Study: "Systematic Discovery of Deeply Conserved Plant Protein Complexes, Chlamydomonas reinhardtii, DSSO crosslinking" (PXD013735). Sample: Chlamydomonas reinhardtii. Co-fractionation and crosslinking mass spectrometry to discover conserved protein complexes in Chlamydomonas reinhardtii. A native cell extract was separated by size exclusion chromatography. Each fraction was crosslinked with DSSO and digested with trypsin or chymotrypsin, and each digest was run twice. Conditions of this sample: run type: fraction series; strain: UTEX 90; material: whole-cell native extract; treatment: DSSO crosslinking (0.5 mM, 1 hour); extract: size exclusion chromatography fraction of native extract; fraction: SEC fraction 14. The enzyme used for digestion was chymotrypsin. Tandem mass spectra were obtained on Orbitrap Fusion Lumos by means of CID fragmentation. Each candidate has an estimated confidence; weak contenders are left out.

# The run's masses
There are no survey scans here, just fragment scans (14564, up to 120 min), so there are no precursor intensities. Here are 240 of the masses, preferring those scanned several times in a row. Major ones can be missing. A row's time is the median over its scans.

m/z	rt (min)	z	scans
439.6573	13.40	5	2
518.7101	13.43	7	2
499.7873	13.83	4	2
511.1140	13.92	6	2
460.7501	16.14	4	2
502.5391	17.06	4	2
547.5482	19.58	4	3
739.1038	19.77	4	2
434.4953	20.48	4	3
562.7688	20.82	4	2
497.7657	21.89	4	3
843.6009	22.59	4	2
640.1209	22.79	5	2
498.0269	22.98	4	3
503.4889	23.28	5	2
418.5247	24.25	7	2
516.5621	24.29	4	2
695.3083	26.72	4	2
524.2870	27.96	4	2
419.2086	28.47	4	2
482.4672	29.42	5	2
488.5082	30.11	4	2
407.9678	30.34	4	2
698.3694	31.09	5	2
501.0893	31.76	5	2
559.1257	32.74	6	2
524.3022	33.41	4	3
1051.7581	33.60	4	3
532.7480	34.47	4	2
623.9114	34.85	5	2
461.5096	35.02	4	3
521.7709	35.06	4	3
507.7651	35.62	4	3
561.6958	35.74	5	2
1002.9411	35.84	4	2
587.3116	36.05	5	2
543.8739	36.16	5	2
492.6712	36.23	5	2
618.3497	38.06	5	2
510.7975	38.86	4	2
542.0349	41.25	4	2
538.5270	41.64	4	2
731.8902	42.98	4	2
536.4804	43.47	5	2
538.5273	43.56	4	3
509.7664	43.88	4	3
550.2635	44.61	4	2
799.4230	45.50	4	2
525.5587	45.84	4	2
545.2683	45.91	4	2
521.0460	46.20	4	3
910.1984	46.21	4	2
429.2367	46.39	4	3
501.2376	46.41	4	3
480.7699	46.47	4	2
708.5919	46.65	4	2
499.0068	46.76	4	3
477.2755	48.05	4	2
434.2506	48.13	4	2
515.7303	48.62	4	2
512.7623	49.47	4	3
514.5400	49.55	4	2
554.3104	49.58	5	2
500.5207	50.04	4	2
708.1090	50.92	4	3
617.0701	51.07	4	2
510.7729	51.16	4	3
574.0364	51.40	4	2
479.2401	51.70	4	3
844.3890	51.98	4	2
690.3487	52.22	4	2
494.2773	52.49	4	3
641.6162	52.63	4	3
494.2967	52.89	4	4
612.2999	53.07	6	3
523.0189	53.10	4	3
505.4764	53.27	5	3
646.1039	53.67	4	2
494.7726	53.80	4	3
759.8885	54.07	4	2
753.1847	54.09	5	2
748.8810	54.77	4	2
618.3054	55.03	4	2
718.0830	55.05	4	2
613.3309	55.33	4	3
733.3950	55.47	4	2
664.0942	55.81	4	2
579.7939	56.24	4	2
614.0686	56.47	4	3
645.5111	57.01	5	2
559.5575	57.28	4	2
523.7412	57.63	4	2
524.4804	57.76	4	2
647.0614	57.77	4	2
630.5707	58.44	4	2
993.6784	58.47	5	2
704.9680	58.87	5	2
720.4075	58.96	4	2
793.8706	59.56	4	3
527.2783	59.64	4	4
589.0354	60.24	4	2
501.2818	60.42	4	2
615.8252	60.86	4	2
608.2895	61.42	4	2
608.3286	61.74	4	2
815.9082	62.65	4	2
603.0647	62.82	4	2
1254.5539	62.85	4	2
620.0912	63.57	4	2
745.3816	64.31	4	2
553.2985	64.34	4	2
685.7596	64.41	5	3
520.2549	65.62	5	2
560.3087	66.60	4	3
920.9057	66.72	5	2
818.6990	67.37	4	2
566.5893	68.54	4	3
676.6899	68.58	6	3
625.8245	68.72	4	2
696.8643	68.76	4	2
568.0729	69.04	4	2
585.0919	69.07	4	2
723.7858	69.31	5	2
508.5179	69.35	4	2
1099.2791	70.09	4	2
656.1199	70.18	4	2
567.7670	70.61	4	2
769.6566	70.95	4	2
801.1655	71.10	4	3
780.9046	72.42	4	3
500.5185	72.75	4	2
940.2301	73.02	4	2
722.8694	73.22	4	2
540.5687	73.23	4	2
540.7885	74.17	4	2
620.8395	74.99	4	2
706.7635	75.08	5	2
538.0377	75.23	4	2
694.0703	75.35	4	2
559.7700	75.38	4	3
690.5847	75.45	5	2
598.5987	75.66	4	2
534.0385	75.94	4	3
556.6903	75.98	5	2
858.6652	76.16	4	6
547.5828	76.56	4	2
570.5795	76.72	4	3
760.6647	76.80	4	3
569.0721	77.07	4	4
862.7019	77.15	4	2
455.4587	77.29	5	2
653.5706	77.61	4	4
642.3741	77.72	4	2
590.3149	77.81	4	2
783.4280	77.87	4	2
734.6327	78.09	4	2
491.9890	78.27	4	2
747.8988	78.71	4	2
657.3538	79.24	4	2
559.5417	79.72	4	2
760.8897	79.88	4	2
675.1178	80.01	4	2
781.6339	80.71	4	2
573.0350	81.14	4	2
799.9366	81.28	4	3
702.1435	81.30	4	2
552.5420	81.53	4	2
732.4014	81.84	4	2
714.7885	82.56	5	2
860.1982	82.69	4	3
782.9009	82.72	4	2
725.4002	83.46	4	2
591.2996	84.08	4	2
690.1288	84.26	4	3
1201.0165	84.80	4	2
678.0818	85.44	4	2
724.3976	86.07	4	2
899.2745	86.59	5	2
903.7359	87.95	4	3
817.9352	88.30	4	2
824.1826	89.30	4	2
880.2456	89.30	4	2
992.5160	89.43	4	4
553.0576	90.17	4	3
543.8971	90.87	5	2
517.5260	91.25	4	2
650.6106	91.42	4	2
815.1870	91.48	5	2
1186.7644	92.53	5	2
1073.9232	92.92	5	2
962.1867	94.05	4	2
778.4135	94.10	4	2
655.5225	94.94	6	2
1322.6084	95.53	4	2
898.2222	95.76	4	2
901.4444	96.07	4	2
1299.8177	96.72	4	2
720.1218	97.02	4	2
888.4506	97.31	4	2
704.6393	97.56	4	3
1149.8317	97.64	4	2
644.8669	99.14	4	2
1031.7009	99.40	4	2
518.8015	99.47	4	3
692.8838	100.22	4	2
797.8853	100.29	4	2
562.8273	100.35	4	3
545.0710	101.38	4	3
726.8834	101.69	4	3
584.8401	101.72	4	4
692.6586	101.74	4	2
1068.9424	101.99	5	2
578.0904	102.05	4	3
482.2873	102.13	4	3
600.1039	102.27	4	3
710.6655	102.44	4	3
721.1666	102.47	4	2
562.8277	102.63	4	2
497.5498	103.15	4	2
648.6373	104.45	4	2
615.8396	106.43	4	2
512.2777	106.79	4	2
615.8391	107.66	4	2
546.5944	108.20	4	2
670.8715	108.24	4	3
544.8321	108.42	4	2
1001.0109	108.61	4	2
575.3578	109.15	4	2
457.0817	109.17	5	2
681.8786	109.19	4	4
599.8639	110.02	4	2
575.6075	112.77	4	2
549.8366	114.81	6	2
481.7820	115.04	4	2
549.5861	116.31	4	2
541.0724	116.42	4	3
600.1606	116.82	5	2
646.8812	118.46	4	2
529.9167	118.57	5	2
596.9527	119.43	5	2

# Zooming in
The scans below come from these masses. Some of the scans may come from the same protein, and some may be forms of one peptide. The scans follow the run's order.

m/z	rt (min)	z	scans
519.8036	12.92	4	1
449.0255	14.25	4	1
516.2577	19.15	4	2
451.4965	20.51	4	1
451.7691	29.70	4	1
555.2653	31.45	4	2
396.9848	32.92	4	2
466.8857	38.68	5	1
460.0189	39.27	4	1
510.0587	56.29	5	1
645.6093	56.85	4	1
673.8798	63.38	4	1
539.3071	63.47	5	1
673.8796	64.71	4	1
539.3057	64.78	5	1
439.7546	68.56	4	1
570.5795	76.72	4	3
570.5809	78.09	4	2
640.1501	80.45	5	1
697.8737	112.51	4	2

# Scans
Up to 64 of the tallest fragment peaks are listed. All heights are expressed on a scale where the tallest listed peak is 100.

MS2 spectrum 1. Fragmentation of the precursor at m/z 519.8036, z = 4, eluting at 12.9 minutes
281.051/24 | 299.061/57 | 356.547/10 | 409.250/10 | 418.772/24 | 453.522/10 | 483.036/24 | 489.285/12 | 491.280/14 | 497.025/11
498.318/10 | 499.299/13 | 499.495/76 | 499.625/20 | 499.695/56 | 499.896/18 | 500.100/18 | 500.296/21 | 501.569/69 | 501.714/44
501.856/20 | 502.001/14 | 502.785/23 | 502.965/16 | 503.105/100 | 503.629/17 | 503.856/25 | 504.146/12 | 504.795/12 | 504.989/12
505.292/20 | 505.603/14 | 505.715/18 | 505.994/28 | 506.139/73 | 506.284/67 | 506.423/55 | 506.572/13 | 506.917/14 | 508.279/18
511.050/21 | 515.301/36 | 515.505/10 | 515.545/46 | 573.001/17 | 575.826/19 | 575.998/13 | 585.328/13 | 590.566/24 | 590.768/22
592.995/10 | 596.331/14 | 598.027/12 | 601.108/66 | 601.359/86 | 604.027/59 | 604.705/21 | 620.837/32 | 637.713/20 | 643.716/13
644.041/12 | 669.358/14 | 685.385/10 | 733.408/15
Possible sequences:
1. VRNKIKEENEKKKGKTF | 0.99
Source protein: Uncharacterized protein (CHLRE_14g617900v5, A8HNX3)
Peak labels:
- 418.772: y7++
- 498.318: b4
- 499.299: b8++
- 499.625: b12+++
- 515.301: prec-H2O++++
- 515.545: prec-NH3++++
- 596.331: y10-NH3++
- 604.027: b15+++
- 620.837: b10++
- 637.713: b16+++
- 669.358: y11++
- 733.408: y12++

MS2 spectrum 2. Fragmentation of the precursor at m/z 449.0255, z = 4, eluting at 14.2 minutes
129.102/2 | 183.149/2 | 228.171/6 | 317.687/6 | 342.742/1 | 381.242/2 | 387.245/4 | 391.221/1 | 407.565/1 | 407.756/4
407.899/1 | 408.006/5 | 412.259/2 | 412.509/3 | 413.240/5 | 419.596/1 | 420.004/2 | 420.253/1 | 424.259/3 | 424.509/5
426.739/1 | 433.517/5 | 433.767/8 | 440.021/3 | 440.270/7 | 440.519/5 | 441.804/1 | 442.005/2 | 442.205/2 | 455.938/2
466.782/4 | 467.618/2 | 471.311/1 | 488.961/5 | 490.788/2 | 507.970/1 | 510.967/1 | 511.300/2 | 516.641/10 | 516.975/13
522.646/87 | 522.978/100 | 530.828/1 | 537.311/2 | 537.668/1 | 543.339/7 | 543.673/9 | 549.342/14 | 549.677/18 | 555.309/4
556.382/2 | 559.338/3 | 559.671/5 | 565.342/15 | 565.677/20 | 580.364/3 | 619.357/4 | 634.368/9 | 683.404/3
Possible sequences:
1. VKTVKKEKAFPSRKF | 0.99
Source protein: Uncharacterized protein (CHLRE_14g617900v5, A8HNX3)
Peak labels:
- 228.171: b2
- 317.687: y5++
- 342.742: b6++
- 387.245: b10+++
- 391.221: y6++
- 413.240: y10+++
- 419.596: b11+++
- 424.259: y14++++
- 424.509: y14++++ isotope
- 426.739: y7++
- 455.938: y11+++
- 471.311: b8++
- 488.961: y12+++
- 490.788: y8++
- 522.646: y13+++
- 522.978: y13+++ isotope
- 537.311: y4
- 543.339: b14+++
- 543.673: b14+++ isotope
- 555.309: y9++
- 556.382: b5
- 565.342: y14+++
- 565.677: y14+++ isotope
- 580.364: b10++
- 619.357: y10++
- 634.368: y5
- 683.404: y11++

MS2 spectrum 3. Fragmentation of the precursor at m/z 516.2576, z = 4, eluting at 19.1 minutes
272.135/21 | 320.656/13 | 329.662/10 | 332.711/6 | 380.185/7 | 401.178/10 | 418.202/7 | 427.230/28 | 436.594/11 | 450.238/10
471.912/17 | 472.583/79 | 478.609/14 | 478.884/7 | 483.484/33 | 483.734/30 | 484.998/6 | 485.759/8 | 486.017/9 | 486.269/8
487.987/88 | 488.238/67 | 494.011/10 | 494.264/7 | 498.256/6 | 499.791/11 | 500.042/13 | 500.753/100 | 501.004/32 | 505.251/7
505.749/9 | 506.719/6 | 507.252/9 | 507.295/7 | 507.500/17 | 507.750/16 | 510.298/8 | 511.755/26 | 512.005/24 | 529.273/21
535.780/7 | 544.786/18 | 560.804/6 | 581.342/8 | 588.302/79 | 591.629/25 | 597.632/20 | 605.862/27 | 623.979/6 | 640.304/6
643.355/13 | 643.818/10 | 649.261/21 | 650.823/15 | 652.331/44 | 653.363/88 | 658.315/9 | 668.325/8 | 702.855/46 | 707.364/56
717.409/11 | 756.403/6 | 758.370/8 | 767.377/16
Possible sequences:
1. RDEKETQSARC(cam)GENLRL | 0.90
Source protein: Tr-type G domain-containing protein (CHLRE_06g284750v5, A0A2K3DPW5)
Peak labels:
- 272.135: b2
- 320.656: b5-H2O++
- 329.662: b5++
- 380.185: b6++
- 401.178: b3
- 488.238: int(EKET)
- 500.753: y8-NH3++
- 511.755: prec-H2O++++
- 512.005: prec-NH3++++
- 529.273: b4
- 535.780: y9-H2O++
- 544.786: y9++
- 588.302: y10++
- 597.632: y15+++
- 640.304: b5-H2O
- 643.818: y11-NH3++
- 652.331: y11++
- 658.315: b5
- 702.855: y12++
- 758.370: y13-H2O++
- 767.377: y13++

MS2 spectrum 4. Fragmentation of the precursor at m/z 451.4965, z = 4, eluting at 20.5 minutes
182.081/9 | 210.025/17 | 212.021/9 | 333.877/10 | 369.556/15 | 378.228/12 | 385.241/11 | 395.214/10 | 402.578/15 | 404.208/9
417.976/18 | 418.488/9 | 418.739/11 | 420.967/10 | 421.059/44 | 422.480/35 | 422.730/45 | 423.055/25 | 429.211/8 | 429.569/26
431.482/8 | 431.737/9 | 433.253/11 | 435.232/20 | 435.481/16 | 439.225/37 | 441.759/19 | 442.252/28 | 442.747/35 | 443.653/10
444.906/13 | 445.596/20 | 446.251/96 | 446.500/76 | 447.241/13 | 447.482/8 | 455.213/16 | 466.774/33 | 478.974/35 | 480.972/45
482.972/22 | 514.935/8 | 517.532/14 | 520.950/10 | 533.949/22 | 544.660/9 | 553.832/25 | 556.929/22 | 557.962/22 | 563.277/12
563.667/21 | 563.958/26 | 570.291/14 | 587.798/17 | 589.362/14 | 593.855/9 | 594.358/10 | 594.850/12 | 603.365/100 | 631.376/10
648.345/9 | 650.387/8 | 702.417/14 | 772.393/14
Possible sequences:
1. LEKHYADTAGKETVKL | 0.90
Source protein: Proteasome subunit alpha type (CHLRE_01g030850v5, A8HQI6)
Peak labels:
- 429.211: b7++
- 447.241: prec-NH3++++
- 520.950: y14+++
- 557.962: b15+++
- 563.958: y15+++
- 589.362: y5
- 648.345: y12++
- 772.393: b14++

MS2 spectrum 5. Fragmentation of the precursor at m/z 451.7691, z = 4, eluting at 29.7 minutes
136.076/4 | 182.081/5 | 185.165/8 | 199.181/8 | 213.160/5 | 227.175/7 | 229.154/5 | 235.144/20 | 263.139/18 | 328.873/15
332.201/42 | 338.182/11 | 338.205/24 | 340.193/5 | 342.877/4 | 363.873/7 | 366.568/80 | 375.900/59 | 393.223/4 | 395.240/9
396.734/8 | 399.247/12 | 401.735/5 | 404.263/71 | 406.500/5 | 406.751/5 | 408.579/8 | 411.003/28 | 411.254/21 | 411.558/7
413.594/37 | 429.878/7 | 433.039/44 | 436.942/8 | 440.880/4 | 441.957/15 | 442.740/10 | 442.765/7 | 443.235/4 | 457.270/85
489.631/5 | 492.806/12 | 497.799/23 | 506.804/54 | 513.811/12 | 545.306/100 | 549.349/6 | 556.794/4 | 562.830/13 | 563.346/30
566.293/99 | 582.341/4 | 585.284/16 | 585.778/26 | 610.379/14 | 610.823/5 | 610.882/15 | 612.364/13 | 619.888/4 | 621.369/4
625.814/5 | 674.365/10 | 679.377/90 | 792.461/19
Possible sequences:
1. RRINSGTKVILLDRY | 0.99
Source protein: Calcium sensing receptor (CaS, Q75T33)
Peak labels:
- 136.076: imm(Y)
- 182.081: y1
- 185.165: int(VI-CO)
- 199.181: int(IL-CO)
- 213.160: int(VI)
- 227.175: int(IL)
- 338.182: y2
- 338.205: b9+++
- 340.193: y5++
- 375.900: b10+++
- 393.223: b7++
- 396.734: y6++
- 413.594: b11+++
- 457.270: b8++
- 489.631: b13+++
- 497.799: b9-H2O++
- 506.804: b9++
- 563.346: b10++
- 566.293: y4
- 610.882: b11-H2O++
- 619.888: b11++
- 679.377: y5
- 792.461: y6

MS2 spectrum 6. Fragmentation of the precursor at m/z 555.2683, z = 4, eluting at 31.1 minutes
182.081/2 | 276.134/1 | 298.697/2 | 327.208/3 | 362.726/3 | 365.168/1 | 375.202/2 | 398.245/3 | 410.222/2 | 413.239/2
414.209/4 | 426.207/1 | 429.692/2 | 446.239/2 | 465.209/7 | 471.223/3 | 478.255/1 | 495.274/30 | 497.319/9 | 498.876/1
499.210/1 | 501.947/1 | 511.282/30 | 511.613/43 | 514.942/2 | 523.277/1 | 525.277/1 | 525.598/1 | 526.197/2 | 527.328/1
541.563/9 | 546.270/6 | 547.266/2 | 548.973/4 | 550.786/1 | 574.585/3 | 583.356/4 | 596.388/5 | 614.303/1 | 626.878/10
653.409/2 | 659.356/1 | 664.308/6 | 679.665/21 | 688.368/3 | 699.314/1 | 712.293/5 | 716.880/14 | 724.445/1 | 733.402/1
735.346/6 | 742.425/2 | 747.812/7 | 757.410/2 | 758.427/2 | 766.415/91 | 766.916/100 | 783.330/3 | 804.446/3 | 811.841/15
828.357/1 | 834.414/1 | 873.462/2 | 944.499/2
Possible sequences:
1. RGIVAVGAADC(cam)DTHKEVAGEY | 0.90
Source protein: protein disulfide-isomerase (CHLRE_07g328150v5, A8IHI1)
Peak labels:
- 182.081: y1
- 298.697: b6++
- 362.726: b8++
- 398.245: b9++
- 497.319: b5
- 498.876: y13+++
- 499.210: y13+++ isotope
- 541.563: y15+++
- 574.585: y16+++
- 596.388: b6
- 653.409: b7
- 679.665: b20+++
- 712.293: y12++
- 724.445: b8
- 747.812: y13++
- 783.330: y14++
- 811.841: y15++

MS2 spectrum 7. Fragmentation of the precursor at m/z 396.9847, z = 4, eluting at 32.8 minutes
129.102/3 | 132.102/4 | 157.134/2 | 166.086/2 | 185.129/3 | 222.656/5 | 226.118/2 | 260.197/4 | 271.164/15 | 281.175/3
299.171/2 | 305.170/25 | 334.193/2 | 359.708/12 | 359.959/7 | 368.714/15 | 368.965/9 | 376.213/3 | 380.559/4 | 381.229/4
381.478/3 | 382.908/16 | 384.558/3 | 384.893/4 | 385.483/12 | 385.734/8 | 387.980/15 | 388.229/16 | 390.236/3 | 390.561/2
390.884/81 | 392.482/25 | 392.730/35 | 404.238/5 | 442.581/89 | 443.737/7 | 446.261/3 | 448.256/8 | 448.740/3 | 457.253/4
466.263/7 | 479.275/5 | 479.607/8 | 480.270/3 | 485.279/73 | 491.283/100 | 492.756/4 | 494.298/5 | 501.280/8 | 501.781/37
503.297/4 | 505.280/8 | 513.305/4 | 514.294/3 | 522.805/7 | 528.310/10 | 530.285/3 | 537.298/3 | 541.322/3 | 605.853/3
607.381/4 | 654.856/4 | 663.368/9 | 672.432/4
Possible sequences:
1. RLRDTRDILADKL | 0.98
Source protein: hexokinase (CHLRE_02g117500v5, A8JGU7)
Peak labels:
- 132.102: y1
- 157.134: int(LA-CO)
- 185.129: int(LA)
- 260.197: y2
- 271.164: b4++
- 305.170: b7+++
- 380.559: b9+++
- 392.482: prec-H2O++++
- 392.730: prec-NH3++++
- 404.238: b10+++
- 442.581: b11+++
- 446.261: y4
- 448.740: b7-NH3++
- 457.253: b7++
- 485.279: b12+++
- 505.280: b8-NH3++
- 514.294: y9-NH3++
- 522.805: y9++
- 541.322: b4
- 605.853: b10++
- 654.856: b11-NH3++
- 663.368: b11++
- 672.432: y6

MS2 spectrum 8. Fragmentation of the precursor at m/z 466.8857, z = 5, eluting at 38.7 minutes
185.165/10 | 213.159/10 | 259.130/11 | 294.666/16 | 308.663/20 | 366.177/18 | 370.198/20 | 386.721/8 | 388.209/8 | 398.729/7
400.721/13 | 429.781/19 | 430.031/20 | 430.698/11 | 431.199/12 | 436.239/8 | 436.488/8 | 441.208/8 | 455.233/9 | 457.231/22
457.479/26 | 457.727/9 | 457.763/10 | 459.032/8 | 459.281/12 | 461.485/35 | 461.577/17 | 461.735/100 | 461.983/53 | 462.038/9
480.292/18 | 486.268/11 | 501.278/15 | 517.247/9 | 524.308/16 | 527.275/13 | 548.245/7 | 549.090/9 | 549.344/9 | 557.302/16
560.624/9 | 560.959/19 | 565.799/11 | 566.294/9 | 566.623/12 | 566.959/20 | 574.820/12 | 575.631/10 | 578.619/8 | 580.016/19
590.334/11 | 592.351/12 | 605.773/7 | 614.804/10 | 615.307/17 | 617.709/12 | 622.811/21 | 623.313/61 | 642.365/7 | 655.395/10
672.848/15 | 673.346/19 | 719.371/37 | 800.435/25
Possible sequences:
1. TLRDEGRTIAIGKVVKLPKVH | 0.90
Source protein: Tr-type G domain-containing protein (CHLRE_06g284750v5, A0A2K3DPW5)
Peak labels:
- 480.292: y4
- 486.268: b4
- 557.302: b10++
- 580.016: b16+++
- 615.307: b5
- 617.709: b17+++
- 642.365: b12++

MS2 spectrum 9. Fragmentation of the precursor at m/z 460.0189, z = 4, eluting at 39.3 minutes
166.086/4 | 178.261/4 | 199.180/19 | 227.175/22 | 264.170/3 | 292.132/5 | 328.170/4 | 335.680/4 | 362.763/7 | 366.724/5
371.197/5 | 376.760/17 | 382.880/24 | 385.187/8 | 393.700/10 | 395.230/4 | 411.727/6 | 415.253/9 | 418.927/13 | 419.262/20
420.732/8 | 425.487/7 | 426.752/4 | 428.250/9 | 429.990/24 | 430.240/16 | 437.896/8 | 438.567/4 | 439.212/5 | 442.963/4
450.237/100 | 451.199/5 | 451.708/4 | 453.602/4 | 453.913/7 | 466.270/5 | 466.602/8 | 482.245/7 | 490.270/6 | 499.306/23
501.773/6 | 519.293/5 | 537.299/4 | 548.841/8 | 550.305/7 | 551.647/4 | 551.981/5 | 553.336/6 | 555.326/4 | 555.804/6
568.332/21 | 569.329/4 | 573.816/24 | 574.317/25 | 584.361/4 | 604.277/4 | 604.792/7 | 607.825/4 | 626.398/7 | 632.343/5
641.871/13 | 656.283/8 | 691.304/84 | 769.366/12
Possible sequences:
1. AREVVDAVGPVVVEAAKK | 0.50
Source protein: Calcium sensing receptor (CaS, Q75T33), if the peptide is right
Peak labels:
- 335.680: b6++
- 371.197: b7++
- 411.727: b8-H2O++
- 420.732: b8++
- 428.250: y13+++
- 499.306: y10++
- 548.841: y11++
- 555.326: b5
- 584.361: y12++
- 641.871: y13++

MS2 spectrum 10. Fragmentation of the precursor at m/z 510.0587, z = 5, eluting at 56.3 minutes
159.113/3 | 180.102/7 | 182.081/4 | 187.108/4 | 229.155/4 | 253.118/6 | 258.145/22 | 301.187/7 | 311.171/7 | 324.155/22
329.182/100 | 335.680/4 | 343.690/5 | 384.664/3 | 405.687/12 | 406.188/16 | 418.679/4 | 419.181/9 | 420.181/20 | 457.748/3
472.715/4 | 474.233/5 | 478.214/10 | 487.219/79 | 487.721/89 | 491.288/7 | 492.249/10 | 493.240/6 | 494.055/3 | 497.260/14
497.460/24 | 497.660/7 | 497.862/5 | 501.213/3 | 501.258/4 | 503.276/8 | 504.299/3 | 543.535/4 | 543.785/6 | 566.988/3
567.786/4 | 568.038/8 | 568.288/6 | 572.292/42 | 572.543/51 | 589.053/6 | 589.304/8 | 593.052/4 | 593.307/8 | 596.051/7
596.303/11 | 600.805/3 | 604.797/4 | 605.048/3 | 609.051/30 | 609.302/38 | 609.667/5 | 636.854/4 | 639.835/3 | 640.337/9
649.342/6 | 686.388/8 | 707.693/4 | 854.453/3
Possible sequences:
1. IM(ox)DTNEEERVKGITVEVGRAHF | 0.60
Source protein: Tr-type G domain-containing protein (CHLRE_06g284750v5, A0A2K3DPW5), if the peptide is right
Peak labels:
- 343.690: y6++
- 457.748: y8++
- 497.260: prec-CH4SO^5
- 497.460: prec-CH4SO^5 isotope
- 497.660: prec-CH4SO^5 2nd isotope
- 497.862: prec-CH4SO^5 3rd isotope
- 609.667: y16+++

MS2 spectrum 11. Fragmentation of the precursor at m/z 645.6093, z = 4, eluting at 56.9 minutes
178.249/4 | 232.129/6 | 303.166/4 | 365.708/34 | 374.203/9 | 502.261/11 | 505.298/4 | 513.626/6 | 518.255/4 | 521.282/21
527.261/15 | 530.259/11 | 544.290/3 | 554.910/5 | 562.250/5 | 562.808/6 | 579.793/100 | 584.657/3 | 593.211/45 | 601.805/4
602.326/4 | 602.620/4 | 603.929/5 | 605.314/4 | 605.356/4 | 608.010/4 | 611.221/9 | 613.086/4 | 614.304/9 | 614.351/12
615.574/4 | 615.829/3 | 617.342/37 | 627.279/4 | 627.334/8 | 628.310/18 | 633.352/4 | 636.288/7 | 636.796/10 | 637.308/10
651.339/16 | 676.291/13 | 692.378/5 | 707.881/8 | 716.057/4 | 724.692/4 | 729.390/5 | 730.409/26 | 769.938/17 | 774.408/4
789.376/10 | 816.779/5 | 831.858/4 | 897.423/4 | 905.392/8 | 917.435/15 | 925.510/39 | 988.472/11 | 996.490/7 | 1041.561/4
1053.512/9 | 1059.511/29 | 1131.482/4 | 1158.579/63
Possible sequences:
1. IDIRAIREKEASGVPDVPGAASSKL | 0.90
Source protein: Calcium sensing receptor (CaS, Q75T33)
Peak labels:
- 303.166: int(SSK)
- 365.708: y8++
- 374.203: int(ASSK)
- 505.298: y5
- 513.626: b14+++
- 521.282: y11++
- 617.342: b17+++
- 633.352: y7
- 692.378: b20+++
- 716.057: b21+++
- 730.409: y8
- 769.938: b14++
- 816.779: b24+++
- 925.510: b17++
- 1041.561: y11

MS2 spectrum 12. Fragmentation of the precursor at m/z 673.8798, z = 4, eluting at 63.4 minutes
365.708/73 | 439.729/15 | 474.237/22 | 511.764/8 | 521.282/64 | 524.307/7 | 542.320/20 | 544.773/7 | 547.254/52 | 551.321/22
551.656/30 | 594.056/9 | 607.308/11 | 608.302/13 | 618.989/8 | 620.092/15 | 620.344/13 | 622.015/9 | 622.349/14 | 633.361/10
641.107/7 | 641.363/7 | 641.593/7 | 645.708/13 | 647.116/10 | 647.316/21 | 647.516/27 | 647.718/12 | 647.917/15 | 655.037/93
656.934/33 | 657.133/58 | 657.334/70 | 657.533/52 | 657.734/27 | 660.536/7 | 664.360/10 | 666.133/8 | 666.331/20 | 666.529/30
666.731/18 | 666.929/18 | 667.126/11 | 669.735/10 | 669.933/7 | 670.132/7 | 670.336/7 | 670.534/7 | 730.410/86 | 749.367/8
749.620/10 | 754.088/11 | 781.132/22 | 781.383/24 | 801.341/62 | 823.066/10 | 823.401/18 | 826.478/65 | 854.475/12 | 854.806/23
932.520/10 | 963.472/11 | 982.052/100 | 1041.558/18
Relative to scan 11, the neutral mass is about 113.08 Da heavier. The peaks in common include that scan's y7, y8, y8++, y11 and y11++. Moved by the same mass, divided by the ion's charge: scan 11's b14++ to 826.478 (b15++ here), b14+++ to 551.321 (b15+++ here), b17++ to 982.052 (b18++ here), b17+++ to 655.037 (b18+++ here), b24+++ to 854.475 (b25+++ here).
Possible sequences:
1. LIDIRAIREKEASGVPDVPGAASSKL | 0.60
Source protein: Calcium sensing receptor (CaS, Q75T33), if the peptide is right
Peak labels:
- 365.708: y8++
- 521.282: y11++
- 551.321: b15+++
- 551.656: b15+++ isotope
- 622.015: b17+++
- 622.349: b17+++ isotope
- 633.361: y7
- 655.037: b18+++
- 730.410: y8
- 826.478: b15++
- 854.475: b25+++
- 854.806: b25+++ isotope
- 932.520: b17++
- 982.052: b18++
- 1041.558: y11

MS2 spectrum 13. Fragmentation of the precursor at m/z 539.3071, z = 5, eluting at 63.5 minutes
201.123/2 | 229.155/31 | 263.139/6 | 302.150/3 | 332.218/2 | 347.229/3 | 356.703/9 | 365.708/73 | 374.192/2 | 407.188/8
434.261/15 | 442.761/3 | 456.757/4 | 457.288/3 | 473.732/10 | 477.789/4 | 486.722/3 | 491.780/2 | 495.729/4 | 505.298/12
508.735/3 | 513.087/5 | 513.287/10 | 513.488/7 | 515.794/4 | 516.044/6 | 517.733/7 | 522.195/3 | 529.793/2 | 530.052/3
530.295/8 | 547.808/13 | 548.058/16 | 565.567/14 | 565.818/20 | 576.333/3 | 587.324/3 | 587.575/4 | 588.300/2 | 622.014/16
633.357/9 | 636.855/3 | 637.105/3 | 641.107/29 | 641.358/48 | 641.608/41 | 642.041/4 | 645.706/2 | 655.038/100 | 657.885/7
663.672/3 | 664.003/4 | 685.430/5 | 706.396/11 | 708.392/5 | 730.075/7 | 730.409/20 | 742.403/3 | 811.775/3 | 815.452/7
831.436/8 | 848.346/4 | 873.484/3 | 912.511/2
Against scan 11, the neutral mass is about 113.09 Da heavier. Shared peaks include that scan's y5, y7, y8 and y8++. Moved by the same mass, divided by the ion's charge: scan 11's b17+++ to 655.038 (b18+++ here), b20+++ to 730.075 (b21+++ here).
Possible sequences:
1. LIDIRAIREKEASGVPDVPGAASSKL | 0.90
Source protein: Calcium sensing receptor (CaS, Q75T33)
Peak labels:
- 347.229: y3
- 356.703: y8-H2O++
- 365.708: y8++
- 434.261: y4
- 505.298: y5
- 576.333: y6
- 622.014: b17+++
- 633.357: y7
- 655.038: b18+++
- 706.396: b20+++
- 730.075: b21+++
- 730.409: y8
- 811.775: b24+++

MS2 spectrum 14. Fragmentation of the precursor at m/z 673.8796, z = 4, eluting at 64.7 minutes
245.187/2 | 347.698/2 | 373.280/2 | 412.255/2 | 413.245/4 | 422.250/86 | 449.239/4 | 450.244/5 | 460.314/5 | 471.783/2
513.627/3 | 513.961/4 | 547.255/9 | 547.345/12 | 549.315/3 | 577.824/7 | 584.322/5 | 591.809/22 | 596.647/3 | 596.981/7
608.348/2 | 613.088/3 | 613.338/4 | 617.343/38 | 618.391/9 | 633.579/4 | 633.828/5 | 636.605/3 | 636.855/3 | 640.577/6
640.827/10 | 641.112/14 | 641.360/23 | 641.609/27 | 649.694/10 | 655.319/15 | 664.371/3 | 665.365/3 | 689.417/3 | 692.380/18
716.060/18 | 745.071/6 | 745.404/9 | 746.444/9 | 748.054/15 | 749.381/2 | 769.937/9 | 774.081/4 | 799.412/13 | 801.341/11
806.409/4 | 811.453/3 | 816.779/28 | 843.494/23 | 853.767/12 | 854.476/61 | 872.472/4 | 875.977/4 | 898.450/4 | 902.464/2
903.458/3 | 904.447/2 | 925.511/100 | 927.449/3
Compared with scan 11, this peptide measures about 113.08 Da heavier. The peaks in common include scan 11's b14++, b14+++, b17++, b17+++, b20+++, b21+++ and b24+++. Moved by the same mass, divided by the ion's charge: that scan's y7 to 746.444 (y8 here), y8 to 843.494 (y9 here), y8++ to 422.250 (y9++ here), y11++ to 577.824 (y12++ here).
Possible sequences:
1. IDIRAIREKEASGVPDVPGAASSKLL | 0.90
Source protein: Calcium sensing receptor (CaS, Q75T33)
Peak labels:
- 245.187: y2
- 373.280: y3
- 413.245: y9-H2O++
- 422.250: y9++
- 460.314: y4
- 471.783: y10++
- 513.627: b14+++
- 513.961: b14+++ isotope
- 547.345: y5
- 577.824: y12++
- 584.322: b16+++
- 617.343: b17+++
- 649.694: b18+++
- 689.417: y7
- 692.380: b20+++
- 716.060: b21+++
- 745.071: b22+++
- 745.404: b22+++ isotope
- 746.444: y8
- 769.937: b14++
- 774.081: b23+++
- 816.779: b24+++
- 843.494: y9
- 854.476: b25+++
- 875.977: b16++
- 925.511: b17++

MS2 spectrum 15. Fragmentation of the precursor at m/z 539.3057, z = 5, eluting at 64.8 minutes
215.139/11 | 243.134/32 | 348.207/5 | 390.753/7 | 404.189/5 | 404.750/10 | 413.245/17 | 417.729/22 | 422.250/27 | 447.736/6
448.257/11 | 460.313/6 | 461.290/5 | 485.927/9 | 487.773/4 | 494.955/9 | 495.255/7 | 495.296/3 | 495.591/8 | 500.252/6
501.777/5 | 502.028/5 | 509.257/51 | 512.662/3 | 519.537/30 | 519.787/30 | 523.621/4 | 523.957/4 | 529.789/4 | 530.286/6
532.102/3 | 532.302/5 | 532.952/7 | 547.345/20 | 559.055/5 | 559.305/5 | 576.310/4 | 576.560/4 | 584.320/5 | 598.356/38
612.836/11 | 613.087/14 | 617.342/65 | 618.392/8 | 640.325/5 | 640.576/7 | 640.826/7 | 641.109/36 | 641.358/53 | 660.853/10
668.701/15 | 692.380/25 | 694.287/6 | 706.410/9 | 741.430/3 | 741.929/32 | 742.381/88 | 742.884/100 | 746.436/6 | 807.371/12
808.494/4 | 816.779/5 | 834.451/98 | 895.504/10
Same neutral mass as scan 14, at another charge and at about the same time. Recurring here: that scan's b16+++, b17+++, b20+++, b24+++, y4, y5, y8 and y9++.
Possible sequences:
1. IDIRAIREKEASGVPDVPGAASSKLL | 0.90
Source protein: Calcium sensing receptor (CaS, Q75T33)
Peak labels:
- 413.245: y9-H2O++
- 422.250: y9++
- 460.313: y4
- 547.345: y5
- 584.320: b16+++
- 617.342: b17+++
- 668.701: b19+++
- 692.380: b20+++
- 746.436: y8
- 816.779: b24+++

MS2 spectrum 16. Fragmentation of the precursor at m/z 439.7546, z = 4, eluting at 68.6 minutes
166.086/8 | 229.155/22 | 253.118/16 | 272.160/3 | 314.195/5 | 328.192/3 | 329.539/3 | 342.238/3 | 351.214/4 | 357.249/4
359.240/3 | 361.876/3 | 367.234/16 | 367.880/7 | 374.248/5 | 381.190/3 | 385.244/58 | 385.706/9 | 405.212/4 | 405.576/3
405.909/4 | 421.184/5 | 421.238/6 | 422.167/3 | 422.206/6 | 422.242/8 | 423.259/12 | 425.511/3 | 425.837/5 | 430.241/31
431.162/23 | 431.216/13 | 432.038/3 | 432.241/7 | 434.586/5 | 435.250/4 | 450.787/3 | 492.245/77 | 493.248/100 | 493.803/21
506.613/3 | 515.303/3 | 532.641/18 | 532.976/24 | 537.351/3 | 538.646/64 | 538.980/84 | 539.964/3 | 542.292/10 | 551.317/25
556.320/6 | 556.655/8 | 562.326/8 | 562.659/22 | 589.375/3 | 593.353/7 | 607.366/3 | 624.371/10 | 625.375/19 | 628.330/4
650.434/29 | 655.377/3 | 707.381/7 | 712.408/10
Possible sequences:
1. AAAKAEIDSLKAEVARL | 0.90
Source protein: Uncharacterized protein (CHLRE_09g409850v5, A8J4M0)
Peak labels:
- 328.192: b7++
- 329.539: y9+++
- 359.240: y3
- 367.880: y10+++
- 385.706: b8++
- 405.576: y11+++
- 405.909: y11+++ isotope
- 435.250: prec-H2O++++
- 493.803: y9++
- 538.646: y15+++
- 538.980: y15+++ isotope
- 542.292: b6
- 551.317: y10++
- 562.326: y16+++
- 655.377: b7

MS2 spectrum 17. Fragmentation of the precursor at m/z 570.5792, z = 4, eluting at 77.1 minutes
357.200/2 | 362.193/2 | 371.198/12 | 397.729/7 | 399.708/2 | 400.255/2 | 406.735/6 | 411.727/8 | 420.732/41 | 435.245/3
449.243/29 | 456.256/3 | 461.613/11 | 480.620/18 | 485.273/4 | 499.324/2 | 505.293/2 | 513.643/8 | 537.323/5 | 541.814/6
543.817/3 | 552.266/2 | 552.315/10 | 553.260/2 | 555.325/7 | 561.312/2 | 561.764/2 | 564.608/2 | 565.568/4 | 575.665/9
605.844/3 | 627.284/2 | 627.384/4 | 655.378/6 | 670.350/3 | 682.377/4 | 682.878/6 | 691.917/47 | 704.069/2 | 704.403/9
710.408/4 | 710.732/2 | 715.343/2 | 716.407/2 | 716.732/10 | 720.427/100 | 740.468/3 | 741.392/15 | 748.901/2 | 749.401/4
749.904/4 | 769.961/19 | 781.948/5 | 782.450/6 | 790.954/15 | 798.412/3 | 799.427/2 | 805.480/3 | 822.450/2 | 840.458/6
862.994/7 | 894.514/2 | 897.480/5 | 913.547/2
Possible sequences:
1. AREVVDAVGPVVVEAAKKTVEL | 0.90
Source protein: Calcium sensing receptor (CaS, Q75T33)
Peak labels:
- 362.193: b7-H2O++
- 371.198: b7++
- 411.727: b8-H2O++
- 420.732: b8++
- 449.243: b9++
- 456.256: b4
- 461.613: y13+++
- 480.620: y14+++
- 513.643: y15+++
- 537.323: y16+++
- 555.325: b5
- 575.665: y17+++
- 670.350: b6
- 691.917: y13++
- 716.732: b21+++
- 720.427: y14++
- 741.392: b7
- 769.961: y15++
- 805.480: y16++
- 822.450: b8-H2O
- 840.458: b8
- 862.994: y17++
- 897.480: b9

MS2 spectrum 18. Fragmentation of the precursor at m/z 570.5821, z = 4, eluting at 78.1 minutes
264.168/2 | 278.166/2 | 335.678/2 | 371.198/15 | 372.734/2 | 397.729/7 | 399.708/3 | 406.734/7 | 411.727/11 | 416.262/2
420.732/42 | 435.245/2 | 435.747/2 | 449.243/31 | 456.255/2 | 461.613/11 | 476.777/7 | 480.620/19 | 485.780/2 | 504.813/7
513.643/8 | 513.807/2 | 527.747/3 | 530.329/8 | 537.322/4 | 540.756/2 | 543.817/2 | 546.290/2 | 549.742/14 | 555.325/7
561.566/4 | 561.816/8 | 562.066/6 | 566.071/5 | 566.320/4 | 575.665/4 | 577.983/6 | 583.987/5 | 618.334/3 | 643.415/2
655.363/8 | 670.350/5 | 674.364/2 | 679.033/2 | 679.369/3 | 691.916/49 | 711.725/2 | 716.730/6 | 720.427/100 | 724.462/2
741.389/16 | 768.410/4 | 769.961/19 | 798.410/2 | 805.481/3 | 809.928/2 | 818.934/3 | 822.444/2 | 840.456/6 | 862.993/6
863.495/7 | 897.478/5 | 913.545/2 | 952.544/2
The same precursor as scan 17. Recurring here: that scan's y14++, y14+++, y15++, y15+++, y16++, y16+++, y17++ and y17+++.
Possible sequences:
1. AREVVDAVGPVVVEAAKKTVEL | 0.90
Source protein: Calcium sensing receptor (CaS, Q75T33)
Peak labels:
- 278.166: b5++
- 335.678: b6++
- 371.198: b7++
- 411.727: b8-H2O++
- 420.732: b8++
- 449.243: b9++
- 456.255: b4
- 461.613: y13+++
- 480.620: y14+++
- 485.780: y9-H2O++
- 513.643: y15+++
- 537.322: y16+++
- 555.325: b5
- 566.071: prec-H2O++++
- 566.320: prec-NH3++++
- 575.665: y17+++
- 670.350: b6
- 691.916: y13++
- 720.427: y14++
- 741.389: b7
- 769.961: y15++
- 805.481: y16++
- 822.444: b8-H2O
- 840.456: b8
- 862.993: y17++
- 863.495: y17++ isotope
- 897.478: b9

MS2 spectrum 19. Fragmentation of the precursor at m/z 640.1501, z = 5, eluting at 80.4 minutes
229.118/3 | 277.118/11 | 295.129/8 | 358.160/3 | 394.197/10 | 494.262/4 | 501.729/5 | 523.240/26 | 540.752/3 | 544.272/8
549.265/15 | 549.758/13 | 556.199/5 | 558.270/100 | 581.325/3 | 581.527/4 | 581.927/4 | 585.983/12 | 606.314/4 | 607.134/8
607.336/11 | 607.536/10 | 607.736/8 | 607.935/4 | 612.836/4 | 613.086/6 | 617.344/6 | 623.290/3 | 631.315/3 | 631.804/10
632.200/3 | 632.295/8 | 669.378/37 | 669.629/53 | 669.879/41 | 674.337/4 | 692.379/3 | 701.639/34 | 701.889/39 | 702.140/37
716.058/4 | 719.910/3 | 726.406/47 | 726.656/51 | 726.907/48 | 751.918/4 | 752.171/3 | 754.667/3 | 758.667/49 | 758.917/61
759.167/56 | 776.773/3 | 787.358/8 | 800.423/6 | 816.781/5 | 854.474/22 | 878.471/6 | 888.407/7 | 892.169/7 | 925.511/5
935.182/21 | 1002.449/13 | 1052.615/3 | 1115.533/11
Against scan 15, the neutral mass is about 504.22 Da heavier. Shared peaks include scan 15's b17+++, b20+++ and b24+++.
Possible sequences:
1. IDIRAIREKEASGVPDVPGAASSKLLEVEF | 0.90
Source protein: Calcium sensing receptor (CaS, Q75T33)
Peak labels:
- 229.118: b2
- 277.118: y2-H2O
- 295.129: y2
- 394.197: y3
- 523.240: y4
- 617.344: b17+++
- 692.379: b20+++
- 716.058: b21+++
- 816.781: b24+++
- 854.474: b25+++
- 892.169: b26+++
- 925.511: b17++
- 935.182: b27+++

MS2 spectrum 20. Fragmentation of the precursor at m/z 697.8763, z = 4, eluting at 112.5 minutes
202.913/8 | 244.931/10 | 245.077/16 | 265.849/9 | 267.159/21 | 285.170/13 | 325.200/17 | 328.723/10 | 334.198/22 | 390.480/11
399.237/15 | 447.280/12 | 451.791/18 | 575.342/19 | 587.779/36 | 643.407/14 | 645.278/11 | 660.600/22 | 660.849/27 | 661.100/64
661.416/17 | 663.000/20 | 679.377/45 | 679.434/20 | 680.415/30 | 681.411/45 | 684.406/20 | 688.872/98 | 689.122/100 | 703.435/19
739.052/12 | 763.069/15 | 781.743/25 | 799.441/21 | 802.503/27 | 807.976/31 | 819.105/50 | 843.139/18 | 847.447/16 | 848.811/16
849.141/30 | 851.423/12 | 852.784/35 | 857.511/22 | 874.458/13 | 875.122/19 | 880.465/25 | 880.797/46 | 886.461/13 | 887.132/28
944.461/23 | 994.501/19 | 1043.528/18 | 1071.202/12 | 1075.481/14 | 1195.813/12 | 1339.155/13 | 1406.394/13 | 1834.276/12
Possible sequences:
1. DELDSTVESVVGAVKATGEVVKAGITTL | 0.90
Source protein: Calcium sensing receptor (CaS, Q75T33)
Peak labels:
- 245.077: b2
- 334.198: y3
- 447.280: y4
- 575.342: y6
- 703.435: y7
- 802.503: y8
- 807.976: y17++
- 819.105: b25+++
- 848.811: y26+++
- 849.141: y26+++ isotope
- 851.423: b17++
- 852.784: b26+++
- 857.511: y18++
- 886.461: b27+++
- 944.461: b19++
- 1043.528: b21++
- 1075.481: b10

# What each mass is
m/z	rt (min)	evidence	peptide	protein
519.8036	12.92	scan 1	VRNKIKEENEKKKGKTF	Uncharacterized protein (A8HNX3)
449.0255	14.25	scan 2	VKTVKKEKAFPSRKF	Uncharacterized protein (A8HNX3)
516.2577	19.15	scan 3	RDEKETQSARC(cam)GENLRL	Tr-type G domain-containing protein (A0A2K3DPW5)
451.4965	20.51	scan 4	LEKHYADTAGKETVKL	Proteasome subunit alpha type (A8HQI6)
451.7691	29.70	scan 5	RRINSGTKVILLDRY	CaS
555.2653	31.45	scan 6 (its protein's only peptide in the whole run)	RGIVAVGAADC(cam)DTHKEVAGEY	protein disulfide-isomerase (A8IHI1) (rests on one peptide)
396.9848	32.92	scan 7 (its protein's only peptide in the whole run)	RLRDTRDILADKL	hexokinase (A8JGU7) (rests on one peptide)
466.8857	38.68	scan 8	TLRDEGRTIAIGKVVKLPKVH	Tr-type G domain-containing protein (A0A2K3DPW5)
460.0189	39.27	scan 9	AREVVDAVGPVVVEAAKK (uncertain)	CaS, if the peptide is right
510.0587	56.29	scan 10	IM(ox)DTNEEERVKGITVEVGRAHF (uncertain)	Tr-type G domain-containing protein (A0A2K3DPW5), if the peptide is right
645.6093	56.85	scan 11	IDIRAIREKEASGVPDVPGAASSKL	CaS
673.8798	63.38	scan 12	LIDIRAIREKEASGVPDVPGAASSKL (uncertain)	CaS, if the peptide is right
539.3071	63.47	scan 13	LIDIRAIREKEASGVPDVPGAASSKL	CaS
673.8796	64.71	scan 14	IDIRAIREKEASGVPDVPGAASSKLL	CaS
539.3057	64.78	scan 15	IDIRAIREKEASGVPDVPGAASSKLL	CaS
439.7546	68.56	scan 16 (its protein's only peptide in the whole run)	AAAKAEIDSLKAEVARL	Uncharacterized protein (A8J4M0) (rests on one peptide)
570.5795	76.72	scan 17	AREVVDAVGPVVVEAAKKTVEL	CaS
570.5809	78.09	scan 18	AREVVDAVGPVVVEAAKKTVEL	CaS
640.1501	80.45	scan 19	IDIRAIREKEASGVPDVPGAASSKLLEVEF	CaS
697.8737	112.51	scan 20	DELDSTVESVVGAVKATGEVVKAGITTL	CaS

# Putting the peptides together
- Scans 1 and 2: 2 peptides of Uncharacterized protein (CHLRE_14g617900v5, A8HNX3). These scans cover residues 69-85 and 112-126 of its 130 residues.
- Scans 3 and 8: 2 peptides of Tr-type G domain-containing protein (CHLRE_06g284750v5, A0A2K3DPW5). These scans cover residues 423-439 and 554-574 of its 574 residues. Scan 10 may belong here too.
- Scans 5, 11, 13, 14, 15, 17, 18, 19 and 20: 7 peptides of Calcium sensing receptor (CaS, Q75T33). These scans cover residues 55-82, 100-121, 233-263 and 294-308 of its 378 residues. Scans 9 and 12 may belong here too.